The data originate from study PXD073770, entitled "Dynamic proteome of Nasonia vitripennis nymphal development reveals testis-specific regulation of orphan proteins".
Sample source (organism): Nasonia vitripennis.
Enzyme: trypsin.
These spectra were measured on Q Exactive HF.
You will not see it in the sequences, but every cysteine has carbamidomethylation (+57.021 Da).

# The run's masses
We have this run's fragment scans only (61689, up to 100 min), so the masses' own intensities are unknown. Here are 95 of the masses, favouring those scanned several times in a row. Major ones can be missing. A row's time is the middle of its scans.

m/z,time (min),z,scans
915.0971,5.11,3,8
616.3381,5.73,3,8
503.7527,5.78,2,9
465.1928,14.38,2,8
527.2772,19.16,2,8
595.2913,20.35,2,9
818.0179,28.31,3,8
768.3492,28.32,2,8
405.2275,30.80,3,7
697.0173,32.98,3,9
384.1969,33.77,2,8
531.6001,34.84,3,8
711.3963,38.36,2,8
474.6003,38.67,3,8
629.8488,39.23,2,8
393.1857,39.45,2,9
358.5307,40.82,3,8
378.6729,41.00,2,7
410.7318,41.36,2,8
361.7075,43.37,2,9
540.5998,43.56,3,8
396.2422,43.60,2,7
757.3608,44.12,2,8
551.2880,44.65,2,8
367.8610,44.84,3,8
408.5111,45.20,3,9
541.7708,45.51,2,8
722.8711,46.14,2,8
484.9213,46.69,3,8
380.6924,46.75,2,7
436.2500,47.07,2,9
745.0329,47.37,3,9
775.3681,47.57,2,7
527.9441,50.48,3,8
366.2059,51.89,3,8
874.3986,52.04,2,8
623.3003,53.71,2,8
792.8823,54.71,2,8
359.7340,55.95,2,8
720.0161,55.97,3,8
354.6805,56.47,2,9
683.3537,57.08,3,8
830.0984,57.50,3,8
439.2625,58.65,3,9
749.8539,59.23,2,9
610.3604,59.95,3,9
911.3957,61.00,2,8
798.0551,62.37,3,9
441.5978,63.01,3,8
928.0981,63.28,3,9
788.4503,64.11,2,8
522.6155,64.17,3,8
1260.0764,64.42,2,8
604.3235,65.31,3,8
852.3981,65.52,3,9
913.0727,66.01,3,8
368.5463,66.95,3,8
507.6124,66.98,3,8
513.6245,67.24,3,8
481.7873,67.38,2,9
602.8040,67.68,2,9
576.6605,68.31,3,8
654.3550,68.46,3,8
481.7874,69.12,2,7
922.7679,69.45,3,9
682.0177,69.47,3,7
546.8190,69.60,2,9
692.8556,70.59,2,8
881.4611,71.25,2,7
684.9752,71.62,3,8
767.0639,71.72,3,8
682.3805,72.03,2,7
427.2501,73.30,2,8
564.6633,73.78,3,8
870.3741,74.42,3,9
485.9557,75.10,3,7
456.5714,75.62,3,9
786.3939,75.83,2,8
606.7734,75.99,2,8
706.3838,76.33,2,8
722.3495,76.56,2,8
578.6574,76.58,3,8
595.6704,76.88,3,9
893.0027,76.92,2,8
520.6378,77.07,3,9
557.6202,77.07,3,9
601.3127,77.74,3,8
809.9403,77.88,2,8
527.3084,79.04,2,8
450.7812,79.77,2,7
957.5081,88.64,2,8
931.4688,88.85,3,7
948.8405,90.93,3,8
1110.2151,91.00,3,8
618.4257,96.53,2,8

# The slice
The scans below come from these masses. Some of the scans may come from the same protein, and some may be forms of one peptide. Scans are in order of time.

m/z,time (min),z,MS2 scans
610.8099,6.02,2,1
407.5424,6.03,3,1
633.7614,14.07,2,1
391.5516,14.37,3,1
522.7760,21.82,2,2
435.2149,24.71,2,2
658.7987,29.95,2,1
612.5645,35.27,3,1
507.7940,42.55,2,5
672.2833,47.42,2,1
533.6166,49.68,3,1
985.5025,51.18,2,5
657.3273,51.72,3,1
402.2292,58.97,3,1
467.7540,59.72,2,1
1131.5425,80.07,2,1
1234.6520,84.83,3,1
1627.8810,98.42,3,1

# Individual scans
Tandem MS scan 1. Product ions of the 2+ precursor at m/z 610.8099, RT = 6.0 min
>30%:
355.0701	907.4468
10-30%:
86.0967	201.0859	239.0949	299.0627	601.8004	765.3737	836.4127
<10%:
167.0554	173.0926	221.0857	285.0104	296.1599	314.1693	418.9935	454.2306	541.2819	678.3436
Marked peaks: 86.0967 L/I immonium, 173.0926 a2, 201.0859 b2, 296.1599 b3-18, 314.1693 b3, 454.2306 y8^2+, 541.2819 y4, 601.8004 precursor-18^2+, 678.3436 y5, 765.3737 y6, 836.4127 y7, 907.4468 y8
Possible sequences:
  EAIAASHQHTR	secure
From: Aminomethyltransferase (A0A7M7G630)

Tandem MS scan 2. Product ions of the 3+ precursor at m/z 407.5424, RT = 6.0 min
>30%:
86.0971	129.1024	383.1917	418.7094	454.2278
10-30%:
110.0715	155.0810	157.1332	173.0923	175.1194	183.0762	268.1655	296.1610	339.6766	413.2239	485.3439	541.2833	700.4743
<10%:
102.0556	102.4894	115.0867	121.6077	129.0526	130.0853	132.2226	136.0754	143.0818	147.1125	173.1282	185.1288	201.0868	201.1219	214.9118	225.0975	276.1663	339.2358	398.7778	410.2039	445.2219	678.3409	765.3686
The same neutral mass as scan 1, in a different charge state and at about the same time. The peaks in common include scan 1's b2, y4, y5, y6 and y8^2+.
Marked peaks: 86.0971 L/I immonium, 102.0556 a1, 110.0715 H immonium, 115.0867 internal-AA-28, 143.0818 internal-AA, 157.1332 internal-AI-28, 173.0923 a2, 175.1194 y1, 183.0762 b2-18, 185.1288 internal-AI, 201.0868 b2, 225.0975 internal-SH, 276.1663 y2, 296.1610 b3-18, 339.6766 y5^2+, 383.1917 y6^2+, 413.2239 y3, 418.7094 y7^2+, 445.2219 y8-18^2+, 454.2278 y8^2+, 541.2833 y4, 678.3409 y5, 765.3686 y6
Possible sequences:
  EAIAASHQHTR	secure
From: Aminomethyltransferase (A0A7M7G630)

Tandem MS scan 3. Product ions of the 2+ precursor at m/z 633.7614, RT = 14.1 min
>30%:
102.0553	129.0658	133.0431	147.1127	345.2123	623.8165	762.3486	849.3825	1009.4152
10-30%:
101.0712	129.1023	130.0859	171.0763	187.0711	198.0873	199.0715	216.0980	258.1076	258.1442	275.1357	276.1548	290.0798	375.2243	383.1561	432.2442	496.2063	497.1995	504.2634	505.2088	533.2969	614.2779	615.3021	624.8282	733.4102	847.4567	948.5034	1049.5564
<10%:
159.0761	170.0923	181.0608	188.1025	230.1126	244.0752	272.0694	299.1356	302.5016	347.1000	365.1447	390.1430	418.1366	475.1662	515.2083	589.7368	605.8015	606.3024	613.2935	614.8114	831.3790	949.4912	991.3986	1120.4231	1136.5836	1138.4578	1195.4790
Marked peaks: 101.0712 a2, 102.0553 E immonium, 129.0658 b2, 129.1023 y1-18, 130.0859 y1-17, 133.0431 C(cam) immonium, 147.1127 y1, 159.0761 internal-GE-28, 187.0711 internal-GE, 230.1126 a3, 258.1076 b3, 258.1442 y2-18, 272.0694 internal-EC-18, 276.1548 y2, 290.0798 internal-EC, 347.1000 internal-GEC, 375.2243 y3, 390.1430 a4, 418.1366 b4, 475.1662 internal-SEEE, 496.2063 y8-18^2+, 504.2634 y4, 505.2088 y8^2+, 589.7368 y10-17^2+, 615.3021 y5-18, 762.3486 y6, 831.3790 y7-18, 849.3825 y7, 991.3986 y8-18, 1009.4152 y8, 1120.4231 b10, 1138.4578 y9, 1195.4790 y10
Possible sequences:
  AGECSEEEVEK	secure
From: Small ribosomal subunit protein uS13 (A0A7M7QJM0)
Another precursor seems to contribute: QSTTNVTTSPTK, charge 2, m/z 632.82; its peaks: 216.0980 b2, 345.2123 y3, 432.2442 y4, 733.4102 y7, 847.4567 y8, 948.5034 y9, 1136.5836 y11

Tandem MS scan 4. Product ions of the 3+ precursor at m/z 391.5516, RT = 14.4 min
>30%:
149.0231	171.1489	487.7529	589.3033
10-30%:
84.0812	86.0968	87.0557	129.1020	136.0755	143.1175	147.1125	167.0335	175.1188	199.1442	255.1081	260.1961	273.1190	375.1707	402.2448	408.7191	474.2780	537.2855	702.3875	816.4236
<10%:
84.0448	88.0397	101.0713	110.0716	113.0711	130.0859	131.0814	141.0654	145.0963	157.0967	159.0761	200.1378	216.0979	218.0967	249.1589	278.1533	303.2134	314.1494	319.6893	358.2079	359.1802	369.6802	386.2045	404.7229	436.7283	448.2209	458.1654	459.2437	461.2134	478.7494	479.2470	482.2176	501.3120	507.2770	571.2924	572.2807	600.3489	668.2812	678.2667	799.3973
Marked peaks: 84.0812 K-17 immonium, 86.0968 L/I immonium, 87.0557 N immonium, 88.0397 D immonium, 129.1020 y1-18, 130.0859 y1-17, 131.0814 internal-GT-28, 141.0654 internal-GT-18, 147.1125 y1, 157.0967 internal-VG, 159.0761 internal-GT, 171.1489 a2, 199.1442 b2, 216.0979 internal-TN, 255.1081 internal-GTN-18, 273.1190 internal-GTN, 303.2134 y2, 386.2045 internal-GTNI, 408.7191 y7^2+, 459.2437 y8^2+, 474.2780 y4, 478.7494 y9-18^2+, 479.2470 y9-18^2+ isotope, 487.7529 y9^2+, 537.2855 y10^2+, 571.2924 y5-18, 572.2807 y5-17, 589.3033 y5, 702.3875 y6, 799.3973 y7-17, 816.4236 y7
Possible sequences:
  VVGTNIDGNRK	secure
From: Small ribosomal subunit protein uS13 (A0A7M7QJM0)

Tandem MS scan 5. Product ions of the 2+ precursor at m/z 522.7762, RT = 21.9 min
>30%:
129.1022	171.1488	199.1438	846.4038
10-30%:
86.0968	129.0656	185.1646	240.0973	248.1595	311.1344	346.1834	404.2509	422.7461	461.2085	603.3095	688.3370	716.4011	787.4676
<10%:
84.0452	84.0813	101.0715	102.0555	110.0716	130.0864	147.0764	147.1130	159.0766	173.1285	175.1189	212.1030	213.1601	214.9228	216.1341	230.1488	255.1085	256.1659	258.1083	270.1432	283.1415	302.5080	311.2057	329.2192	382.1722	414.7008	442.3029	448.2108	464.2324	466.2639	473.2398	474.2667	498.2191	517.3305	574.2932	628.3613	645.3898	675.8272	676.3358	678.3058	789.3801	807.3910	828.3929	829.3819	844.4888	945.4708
Against scan 4, this peptide measures about 128.10 Da lighter. Shared peaks include scan 4's b2. Shifted by that mass: that scan's y2 to 175.1189 (y1 here), y4 to 346.1834 (y3 here), y5 to 461.2085 (y4 here), y6 to 574.2932 (y5 here), y7 to 688.3370 (y6 here).
Marked peaks: 86.0968 L/I immonium, 159.0766 internal-GT, 171.1488 a2, 175.1189 y1, 199.1438 b2, 256.1659 b3, 346.1834 y3, 414.7008 y8-18^2+, 461.2085 y4, 464.2324 y9-18^2+, 473.2398 y9^2+, 574.2932 y5, 688.3370 y6, 789.3801 y7, 828.3929 y8-18, 829.3819 y8-17, 846.4038 y8, 945.4708 y9
Possible sequences:
  VVGTNIDGNR	secure
From: Small ribosomal subunit protein uS13 (A0A7M7QJM0)

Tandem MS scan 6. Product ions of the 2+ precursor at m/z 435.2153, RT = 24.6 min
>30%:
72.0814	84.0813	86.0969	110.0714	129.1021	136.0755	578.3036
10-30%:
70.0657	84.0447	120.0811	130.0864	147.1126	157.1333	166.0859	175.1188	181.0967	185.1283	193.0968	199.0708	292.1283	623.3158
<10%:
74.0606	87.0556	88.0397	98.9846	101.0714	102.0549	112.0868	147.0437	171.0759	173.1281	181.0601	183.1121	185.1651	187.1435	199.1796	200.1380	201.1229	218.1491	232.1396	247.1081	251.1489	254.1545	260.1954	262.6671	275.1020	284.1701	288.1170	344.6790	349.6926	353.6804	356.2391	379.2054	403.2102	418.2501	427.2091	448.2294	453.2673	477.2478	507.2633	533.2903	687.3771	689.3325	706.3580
Marked peaks: 84.0447 Q-17 immonium, 101.0714 Q immonium, 112.0868 R-17 immonium, 120.0811 F immonium, 136.0755 Y immonium, 175.1188 y1, 232.1396 y2, 275.1020 b2-17, 292.1283 b2, 353.6804 y6^2+, 379.2054 y3, 507.2633 y4, 578.3036 y5, 689.3325 y6-17, 706.3580 y6
Possible sequences:
  YQAQFGR	secure
From: GP-PDE domain-containing protein (A0A7M7Q1E5)

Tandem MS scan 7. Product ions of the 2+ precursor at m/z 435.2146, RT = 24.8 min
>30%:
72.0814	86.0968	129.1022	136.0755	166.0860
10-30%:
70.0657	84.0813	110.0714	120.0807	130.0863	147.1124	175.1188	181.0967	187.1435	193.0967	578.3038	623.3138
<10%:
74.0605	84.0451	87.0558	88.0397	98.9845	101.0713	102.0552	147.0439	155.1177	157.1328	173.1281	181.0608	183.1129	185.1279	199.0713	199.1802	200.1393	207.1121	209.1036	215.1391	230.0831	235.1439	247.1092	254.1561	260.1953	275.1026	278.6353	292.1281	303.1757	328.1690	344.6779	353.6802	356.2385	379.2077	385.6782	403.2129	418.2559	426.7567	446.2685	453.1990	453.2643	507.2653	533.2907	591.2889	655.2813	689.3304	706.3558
The same precursor as scan 6 and at about the same time. Shared peaks include that scan's b2, y1, y3, y4, y5, y6 and y6^2+.
Marked peaks: 84.0451 Q-17 immonium, 101.0713 Q immonium, 120.0807 F immonium, 136.0755 Y immonium, 175.1188 y1, 275.1026 b2-17, 292.1281 b2, 353.6802 y6^2+, 379.2077 y3, 507.2653 y4, 578.3038 y5, 689.3304 y6-17, 706.3558 y6
Possible sequences:
  YQAQFGR	probable
From: GP-PDE domain-containing protein (A0A7M7Q1E5)

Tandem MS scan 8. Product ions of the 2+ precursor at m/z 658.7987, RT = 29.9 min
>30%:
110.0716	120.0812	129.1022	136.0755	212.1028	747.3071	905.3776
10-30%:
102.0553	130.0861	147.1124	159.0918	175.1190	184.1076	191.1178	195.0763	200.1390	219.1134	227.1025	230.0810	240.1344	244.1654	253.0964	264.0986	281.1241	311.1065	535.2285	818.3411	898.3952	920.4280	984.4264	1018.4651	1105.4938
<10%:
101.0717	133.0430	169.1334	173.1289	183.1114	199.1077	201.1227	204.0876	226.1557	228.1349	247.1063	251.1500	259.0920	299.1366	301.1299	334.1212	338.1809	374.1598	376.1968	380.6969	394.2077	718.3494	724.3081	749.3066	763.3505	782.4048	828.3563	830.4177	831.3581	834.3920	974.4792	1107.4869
Marked peaks: 102.0553 E immonium, 133.0430 C(cam) immonium, 175.1190 y1, 184.1076 a2, 195.0763 b2-17, 212.1028 b2, 281.1241 b3-18, 299.1366 b3, 374.1598 y6^2+, 394.2077 b4-18, 535.2285 y4, 747.3071 y6, 818.3411 y7, 905.3776 y8, 1018.4651 y9, 1105.4938 y10
Possible sequences:
  NPSLSAPDECAR	secure
From: Uncharacterized protein (A0A7M7Q531)

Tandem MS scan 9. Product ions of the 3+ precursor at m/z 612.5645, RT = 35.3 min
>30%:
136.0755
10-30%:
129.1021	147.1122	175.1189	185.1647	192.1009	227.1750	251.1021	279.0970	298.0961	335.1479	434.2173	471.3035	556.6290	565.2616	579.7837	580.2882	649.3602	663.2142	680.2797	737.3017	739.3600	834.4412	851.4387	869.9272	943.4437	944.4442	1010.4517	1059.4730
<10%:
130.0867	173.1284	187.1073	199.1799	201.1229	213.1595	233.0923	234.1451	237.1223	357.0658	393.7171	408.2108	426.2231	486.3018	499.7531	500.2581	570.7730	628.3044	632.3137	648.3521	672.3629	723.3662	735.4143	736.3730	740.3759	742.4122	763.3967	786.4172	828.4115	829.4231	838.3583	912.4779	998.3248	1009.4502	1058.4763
Marked peaks: 136.0755 Y immonium, 175.1189 y1, 298.0961 b2, 335.1479 y2, 434.2173 y3, 565.2616 y4, 663.2142 b5, 680.2797 y5, 737.3017 y6, 838.3583 y7, 998.3248 b8
Possible sequences:
  CHSYDYGDTGDMVCR	secure
From: Uncharacterized protein (A0A7M7QY84)

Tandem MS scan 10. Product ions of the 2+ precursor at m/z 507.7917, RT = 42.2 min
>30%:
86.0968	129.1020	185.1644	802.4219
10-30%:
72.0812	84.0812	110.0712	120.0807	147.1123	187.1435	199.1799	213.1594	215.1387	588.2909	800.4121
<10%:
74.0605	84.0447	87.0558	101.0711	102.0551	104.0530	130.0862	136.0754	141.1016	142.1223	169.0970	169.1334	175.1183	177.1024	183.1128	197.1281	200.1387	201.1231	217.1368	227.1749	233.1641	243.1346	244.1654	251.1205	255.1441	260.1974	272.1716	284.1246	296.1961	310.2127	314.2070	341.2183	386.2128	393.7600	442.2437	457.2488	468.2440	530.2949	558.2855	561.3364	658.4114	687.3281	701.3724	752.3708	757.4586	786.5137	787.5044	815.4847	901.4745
Marked peaks: 72.0812 V immonium, 74.0605 T immonium, 86.0968 L/I immonium, 87.0558 N immonium, 104.0530 M immonium, 175.1183 y1, 183.1128 internal-VT-18, 185.1644 a2, 187.1435 internal-TI-28, 197.1281 internal-TI-18, 201.1231 internal-VT, 213.1594 b2, 215.1387 internal-TI, 255.1441 y2-17, 272.1716 y2, 296.1961 b3-18, 314.2070 b3, 386.2128 y3, 442.2437 y8-18^2+, 457.2488 y4, 588.2909 y5, 701.3724 y6, 802.4219 y7
Possible sequences:
  IVTIMANPR	secure
From: Small ribosomal subunit protein uS13 (A0A7M7QJM0)

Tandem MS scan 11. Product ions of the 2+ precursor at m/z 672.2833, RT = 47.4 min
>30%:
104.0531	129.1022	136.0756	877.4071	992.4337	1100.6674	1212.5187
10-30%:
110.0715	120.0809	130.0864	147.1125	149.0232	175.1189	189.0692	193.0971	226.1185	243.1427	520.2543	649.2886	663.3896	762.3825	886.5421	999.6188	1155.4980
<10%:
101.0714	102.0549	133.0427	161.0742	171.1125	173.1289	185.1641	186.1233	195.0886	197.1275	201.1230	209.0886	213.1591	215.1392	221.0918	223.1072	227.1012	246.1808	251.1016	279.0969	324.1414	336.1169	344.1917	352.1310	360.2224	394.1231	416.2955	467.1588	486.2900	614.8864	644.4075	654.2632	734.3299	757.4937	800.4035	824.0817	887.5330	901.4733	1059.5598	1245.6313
Marked peaks: 102.0549 E immonium, 104.0531 M immonium, 129.1022 y1-18, 130.0864 y1-17, 133.0427 C(cam) immonium, 136.0756 Y immonium, 147.1125 y1, 161.0742 a2, 189.0692 b2, 193.0971 internal-GY-28, 221.0918 internal-GY, 246.1808 y2, 251.1016 internal-YD-28, 279.0969 internal-YD, 336.1169 internal-GYD, 352.1310 b3, 360.2224 y3, 394.1231 internal-YDD, 467.1588 b4, 520.2543 y4, 762.3825 y6, 877.4071 y7, 992.4337 y8, 1155.4980 y9, 1212.5187 y10
Possible sequences:
  MGYDDLECNVK	secure
From: Uncharacterized protein (A0A7M7QY84)

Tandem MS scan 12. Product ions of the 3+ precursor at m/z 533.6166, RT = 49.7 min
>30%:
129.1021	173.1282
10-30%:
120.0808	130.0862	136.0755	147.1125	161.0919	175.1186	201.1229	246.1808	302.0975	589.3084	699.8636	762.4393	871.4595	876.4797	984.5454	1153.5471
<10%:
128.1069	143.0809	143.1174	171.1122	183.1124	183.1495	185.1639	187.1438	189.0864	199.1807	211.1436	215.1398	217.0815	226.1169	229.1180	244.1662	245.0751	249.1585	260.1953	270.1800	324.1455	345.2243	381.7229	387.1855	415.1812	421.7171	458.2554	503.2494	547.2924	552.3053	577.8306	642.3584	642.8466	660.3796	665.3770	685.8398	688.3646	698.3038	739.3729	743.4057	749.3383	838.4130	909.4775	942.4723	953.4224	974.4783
Marked peaks: 129.1021 y1-18, 130.0862 y1-17, 147.1125 y1, 173.1282 a2, 183.1124 b2-18, 201.1229 b2, 246.1808 y2, 302.0975 internal-DEG, 415.1812 internal-IDEG, 458.2554 y4, 577.8306 y10^2+, 699.8636 y12^2+, 743.4057 y6, 871.4595 y7, 984.5454 y8
Possible sequences:
  SIDEGLLQERPDVK	secure
From: Uncharacterized protein (A0A7M7Q531)

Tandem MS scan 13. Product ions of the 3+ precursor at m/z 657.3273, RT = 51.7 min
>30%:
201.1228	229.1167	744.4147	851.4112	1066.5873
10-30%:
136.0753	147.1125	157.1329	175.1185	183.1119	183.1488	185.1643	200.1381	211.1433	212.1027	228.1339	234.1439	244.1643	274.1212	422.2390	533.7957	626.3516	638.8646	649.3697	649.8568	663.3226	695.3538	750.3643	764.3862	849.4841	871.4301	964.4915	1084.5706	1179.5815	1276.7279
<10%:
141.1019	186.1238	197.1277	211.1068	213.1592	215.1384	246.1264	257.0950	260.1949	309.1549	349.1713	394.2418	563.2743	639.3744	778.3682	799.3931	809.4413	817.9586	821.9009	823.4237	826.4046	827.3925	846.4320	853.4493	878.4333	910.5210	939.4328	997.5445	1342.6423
Marked peaks: 136.0753 Y immonium, 147.1125 y1, 201.1228 a2, 211.1068 b2-18, 229.1167 b2, 234.1439 y2, 349.1713 y3, 663.3226 y6, 750.3643 y7, 764.3862 y14^2+, 821.9009 y15^2+, 851.4112 y8, 871.4301 y16^2+, 878.4333 b8, 964.4915 y9, 1179.5815 y11, 1342.6423 y12
Possible sequences:
  DIVDGKYSQLTSSNLDSK	secure
From: Small ribosomal subunit protein uS13 (A0A7M7QJM0)

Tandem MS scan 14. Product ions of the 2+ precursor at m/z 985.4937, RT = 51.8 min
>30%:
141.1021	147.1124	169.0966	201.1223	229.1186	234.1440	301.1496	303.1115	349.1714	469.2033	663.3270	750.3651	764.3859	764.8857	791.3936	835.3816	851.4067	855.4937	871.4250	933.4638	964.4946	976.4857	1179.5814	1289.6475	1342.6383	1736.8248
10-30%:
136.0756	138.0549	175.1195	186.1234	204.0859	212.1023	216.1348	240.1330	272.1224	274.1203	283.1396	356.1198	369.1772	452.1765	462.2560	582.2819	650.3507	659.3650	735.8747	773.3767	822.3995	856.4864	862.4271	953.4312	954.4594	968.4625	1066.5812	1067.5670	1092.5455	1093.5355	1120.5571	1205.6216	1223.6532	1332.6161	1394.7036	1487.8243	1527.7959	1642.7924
Same neutral mass as scan 13, in a different charge state and at about the same time. Recurring here: scan 13's y6, y7, y8, y9, y11, y12, y14^2+ and y16^2+.
Marked peaks: 136.0756 Y immonium, 147.1124 y1, 186.1234 internal-GK, 201.1223 a2, 216.1348 y2-18, 229.1186 b2, 234.1440 y2, 272.1224 internal-VDG, 301.1496 internal-DGK, 349.1714 y3, 462.2560 y4, 663.3270 y6, 735.8747 y13^2+, 750.3651 y7, 764.3859 y14^2+, 764.8857 y14^2+ isotope, 773.3767 b7-18, 791.3936 b7, 851.4067 y8, 862.4271 y16-18^2+, 871.4250 y16^2+, 964.4946 y9, 976.4857 precursor-18^2+, 1092.5455 y10, 1179.5814 y11, 1289.6475 b12-18, 1342.6383 y12, 1642.7924 y15, 1736.8248 b16
Possible sequences:
  DIVDGKYSQLTSSNLDSK	secure
From: Small ribosomal subunit protein uS13 (A0A7M7QJM0)

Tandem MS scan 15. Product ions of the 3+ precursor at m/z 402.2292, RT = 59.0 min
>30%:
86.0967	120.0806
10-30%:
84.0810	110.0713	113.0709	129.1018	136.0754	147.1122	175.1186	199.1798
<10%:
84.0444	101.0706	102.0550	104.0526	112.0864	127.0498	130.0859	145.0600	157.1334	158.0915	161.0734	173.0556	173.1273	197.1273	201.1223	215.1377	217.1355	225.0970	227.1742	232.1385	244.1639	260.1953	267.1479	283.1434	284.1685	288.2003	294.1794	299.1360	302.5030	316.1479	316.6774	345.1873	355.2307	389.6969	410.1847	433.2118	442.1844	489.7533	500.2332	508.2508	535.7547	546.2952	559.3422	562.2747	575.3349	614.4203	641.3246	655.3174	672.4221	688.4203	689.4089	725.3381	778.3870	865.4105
Marked peaks: 84.0444 E-18 immonium, 84.0810 K-17 immonium, 86.0967 L/I immonium, 102.0550 E immonium, 110.0713 H immonium, 120.0806 F immonium, 129.1018 y1-18, 130.0859 y1-17, 147.1122 y1, 173.1273 internal-LS-28, 199.1798 a2, 201.1223 internal-LS, 225.0970 internal-SH, 227.1742 b2, 294.1794 y2, 389.6969 y6^2+, 433.2118 y7^2+, 489.7533 y8^2+, 546.2952 y9^2+, 641.3246 y5, 778.3870 y6, 865.4105 y7
Possible sequences:
  ILLSHFEAFK	secure
From: Uncharacterized protein (A0A7M7QY84)

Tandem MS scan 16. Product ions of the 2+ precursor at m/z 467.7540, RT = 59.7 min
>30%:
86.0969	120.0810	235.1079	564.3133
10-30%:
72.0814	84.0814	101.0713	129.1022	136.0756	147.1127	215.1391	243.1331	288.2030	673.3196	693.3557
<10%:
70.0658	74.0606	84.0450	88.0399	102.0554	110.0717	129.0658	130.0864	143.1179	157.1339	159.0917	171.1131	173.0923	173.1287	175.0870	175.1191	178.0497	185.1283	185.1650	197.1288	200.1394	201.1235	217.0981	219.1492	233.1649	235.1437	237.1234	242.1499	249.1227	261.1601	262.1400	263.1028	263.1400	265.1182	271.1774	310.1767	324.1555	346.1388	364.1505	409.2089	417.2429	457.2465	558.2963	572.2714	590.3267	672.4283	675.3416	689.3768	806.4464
Marked peaks: 84.0450 E-18 immonium, 86.0969 L/I immonium, 101.0713 a2, 102.0554 E immonium, 120.0810 F immonium, 129.0658 b2, 157.1339 internal-AL-28, 175.1191 y1, 185.1283 internal-AL, 215.1391 internal-LE-28, 242.1499 b3, 243.1331 internal-LE, 271.1774 y2-17, 288.2030 y2, 417.2429 y3, 564.3133 y4, 675.3416 y5-18, 693.3557 y5, 806.4464 y6
Possible sequences:
  GALEFELR	secure
From: Uncharacterized protein (A0A7M7QY84)

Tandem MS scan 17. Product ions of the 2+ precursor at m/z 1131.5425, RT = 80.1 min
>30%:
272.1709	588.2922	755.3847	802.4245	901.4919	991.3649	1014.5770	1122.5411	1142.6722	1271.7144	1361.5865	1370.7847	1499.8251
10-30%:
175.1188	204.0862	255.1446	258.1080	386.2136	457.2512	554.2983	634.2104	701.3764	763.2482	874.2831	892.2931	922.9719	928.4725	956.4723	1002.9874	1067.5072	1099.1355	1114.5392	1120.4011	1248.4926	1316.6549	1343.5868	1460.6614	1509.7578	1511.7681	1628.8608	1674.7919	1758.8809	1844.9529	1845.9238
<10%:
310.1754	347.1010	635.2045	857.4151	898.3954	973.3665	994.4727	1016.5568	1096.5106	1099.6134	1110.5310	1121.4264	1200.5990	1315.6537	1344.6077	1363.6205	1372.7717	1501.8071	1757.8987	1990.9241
Compared with scan 3, this peptide measures about 995.56 Da heavier. Shared peaks include that scan's b3 and b10. Moved by the same mass: that scan's y1 to 1142.6722 (y10 here), y2 to 1271.7144 (y11 here), y3 to 1370.7847 (y12 here), y4 to 1499.8251 (y13 here), y6 to 1757.8987 (y15 here).
Marked peaks: 175.1188 y1, 255.1446 y2-17, 258.1080 b3, 272.1709 y2, 347.1010 internal-GEC, 386.2136 y3, 457.2512 y4, 588.2922 y5, 634.2104 b6, 701.3764 y6, 763.2482 b7, 802.4245 y7, 874.2831 b8-18, 892.2931 b8, 901.4919 y8, 922.9719 y16^2+, 973.3665 b9-18, 991.3649 b9, 994.4727 y17-17^2+, 1002.9874 y17^2+, 1014.5770 y9, 1067.5072 y18^2+, 1120.4011 b10, 1122.5411 precursor-18^2+, 1142.6722 y10, 1248.4926 b11, 1271.7144 y11, 1343.5868 b12-18, 1361.5865 b12, 1370.7847 y12, 1460.6614 b13, 1499.8251 y13, 1628.8608 y14, 1674.7919 b15, 1757.8987 y15, 1844.9529 y16, 1990.9241 b18
Possible sequences:
  AGECSEEEVEKIVTIMANPR	secure
From: Small ribosomal subunit protein uS13 (A0A7M7QJM0)

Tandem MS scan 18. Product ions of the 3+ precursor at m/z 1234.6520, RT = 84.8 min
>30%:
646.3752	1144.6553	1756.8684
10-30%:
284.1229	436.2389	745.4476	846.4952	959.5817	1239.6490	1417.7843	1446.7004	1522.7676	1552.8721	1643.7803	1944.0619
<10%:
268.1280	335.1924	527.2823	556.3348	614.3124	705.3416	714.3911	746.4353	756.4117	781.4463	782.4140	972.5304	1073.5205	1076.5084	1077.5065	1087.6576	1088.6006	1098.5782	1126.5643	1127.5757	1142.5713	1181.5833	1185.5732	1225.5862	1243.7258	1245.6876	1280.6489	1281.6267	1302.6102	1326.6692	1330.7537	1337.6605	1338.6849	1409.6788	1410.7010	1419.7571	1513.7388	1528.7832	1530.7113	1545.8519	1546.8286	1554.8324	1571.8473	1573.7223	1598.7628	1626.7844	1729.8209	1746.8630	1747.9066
Marked peaks: 284.1229 internal-PGE, 335.1924 y3, 436.2389 y4, 527.2823 internal-PSTLQ, 614.3124 internal-PSTLQS, 646.3752 y6, 745.4476 y7, 846.4952 y8, 959.5817 y9, 972.5304 y19^2+, 1076.5084 b10, 1077.5065 b10 isotope, 1144.6553 y11, 1243.7258 y12, 1330.7537 y13, 1417.7843 y14, 1530.7113 b14, 1545.8519 y15, 1643.7803 b15, 1756.8684 b16, 1944.0619 y19
Possible sequences:
  SFPGEPPNHIGFSYILPSTLQSSVGQLTVPITSTK isolated at M+2	probable
From: GP-PDE domain-containing protein (A0A7M7Q1E5)

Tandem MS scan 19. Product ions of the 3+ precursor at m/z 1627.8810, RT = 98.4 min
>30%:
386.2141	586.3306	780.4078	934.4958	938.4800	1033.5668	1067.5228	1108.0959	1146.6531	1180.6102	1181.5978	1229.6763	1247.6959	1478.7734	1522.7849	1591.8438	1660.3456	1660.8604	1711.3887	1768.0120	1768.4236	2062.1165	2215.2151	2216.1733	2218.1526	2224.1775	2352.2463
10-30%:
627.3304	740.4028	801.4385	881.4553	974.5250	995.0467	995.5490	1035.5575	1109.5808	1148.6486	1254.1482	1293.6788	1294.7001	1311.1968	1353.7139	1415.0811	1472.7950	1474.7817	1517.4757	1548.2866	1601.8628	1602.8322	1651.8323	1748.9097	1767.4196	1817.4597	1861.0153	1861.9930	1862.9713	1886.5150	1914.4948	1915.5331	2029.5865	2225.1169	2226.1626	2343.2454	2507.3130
Marked peaks: -
Possible sequences: no confident match

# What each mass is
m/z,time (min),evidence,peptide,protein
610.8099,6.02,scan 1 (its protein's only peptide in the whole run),EAIAASHQHTR,Aminomethyltransferase (A0A7M7G630) (rests on one peptide)
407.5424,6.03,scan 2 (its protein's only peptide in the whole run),EAIAASHQHTR,Aminomethyltransferase (A0A7M7G630) (rests on one peptide)
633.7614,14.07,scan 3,AGECSEEEVEK,Small ribosomal subunit protein uS13 (A0A7M7QJM0)
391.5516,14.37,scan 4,VVGTNIDGNRK,Small ribosomal subunit protein uS13 (A0A7M7QJM0)
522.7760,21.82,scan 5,VVGTNIDGNR,Small ribosomal subunit protein uS13 (A0A7M7QJM0)
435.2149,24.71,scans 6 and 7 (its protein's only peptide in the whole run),YQAQFGR,GP-PDE domain-containing protein (A0A7M7Q1E5) (rests on one peptide)
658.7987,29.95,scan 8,NPSLSAPDECAR,Uncharacterized protein (A0A7M7Q531)
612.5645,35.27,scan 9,CHSYDYGDTGDMVCR,Uncharacterized protein (A0A7M7QY84)
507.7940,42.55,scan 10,IVTIMANPR,Small ribosomal subunit protein uS13 (A0A7M7QJM0)
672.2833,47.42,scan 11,MGYDDLECNVK,Uncharacterized protein (A0A7M7QY84)
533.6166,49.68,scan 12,SIDEGLLQERPDVK,Uncharacterized protein (A0A7M7Q531)
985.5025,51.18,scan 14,DIVDGKYSQLTSSNLDSK,Small ribosomal subunit protein uS13 (A0A7M7QJM0)
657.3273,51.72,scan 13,DIVDGKYSQLTSSNLDSK,Small ribosomal subunit protein uS13 (A0A7M7QJM0)
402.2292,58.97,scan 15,ILLSHFEAFK,Uncharacterized protein (A0A7M7QY84)
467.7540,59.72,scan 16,GALEFELR,Uncharacterized protein (A0A7M7QY84)
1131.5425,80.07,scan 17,AGECSEEEVEKIVTIMANPR,Small ribosomal subunit protein uS13 (A0A7M7QJM0)
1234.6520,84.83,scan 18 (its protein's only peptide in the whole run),SFPGEPPNHIGFSYILPSTLQSSVGQLTVPITSTK isolated at M+2,GP-PDE domain-containing protein (A0A7M7Q1E5) (rests on one peptide)
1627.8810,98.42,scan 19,unlabelled,-

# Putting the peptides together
- Scans 3, 4, 5, 10, 13, 14 and 17: 6 peptides of Small ribosomal subunit protein uS13 (A0A7M7QJM0). These scans cover residues 15-25, 56-75 and 89-106 of its 152 residues.
- Scans 6, 7 and 18: 2 peptides of GP-PDE domain-containing protein (A0A7M7Q1E5). These scans cover residues 267-273 and 306-340 of its 822 residues.
- Scans 8 and 12: 2 peptides of Uncharacterized protein (A0A7M7Q531). These scans cover residues 170-181 and 549-562 of its 791 residues.
- Scans 9, 11, 15 and 16: 4 peptides of Uncharacterized protein (A0A7M7QY84). These scans cover residues 297-311, 382-400 and 547-556 of its 734 residues.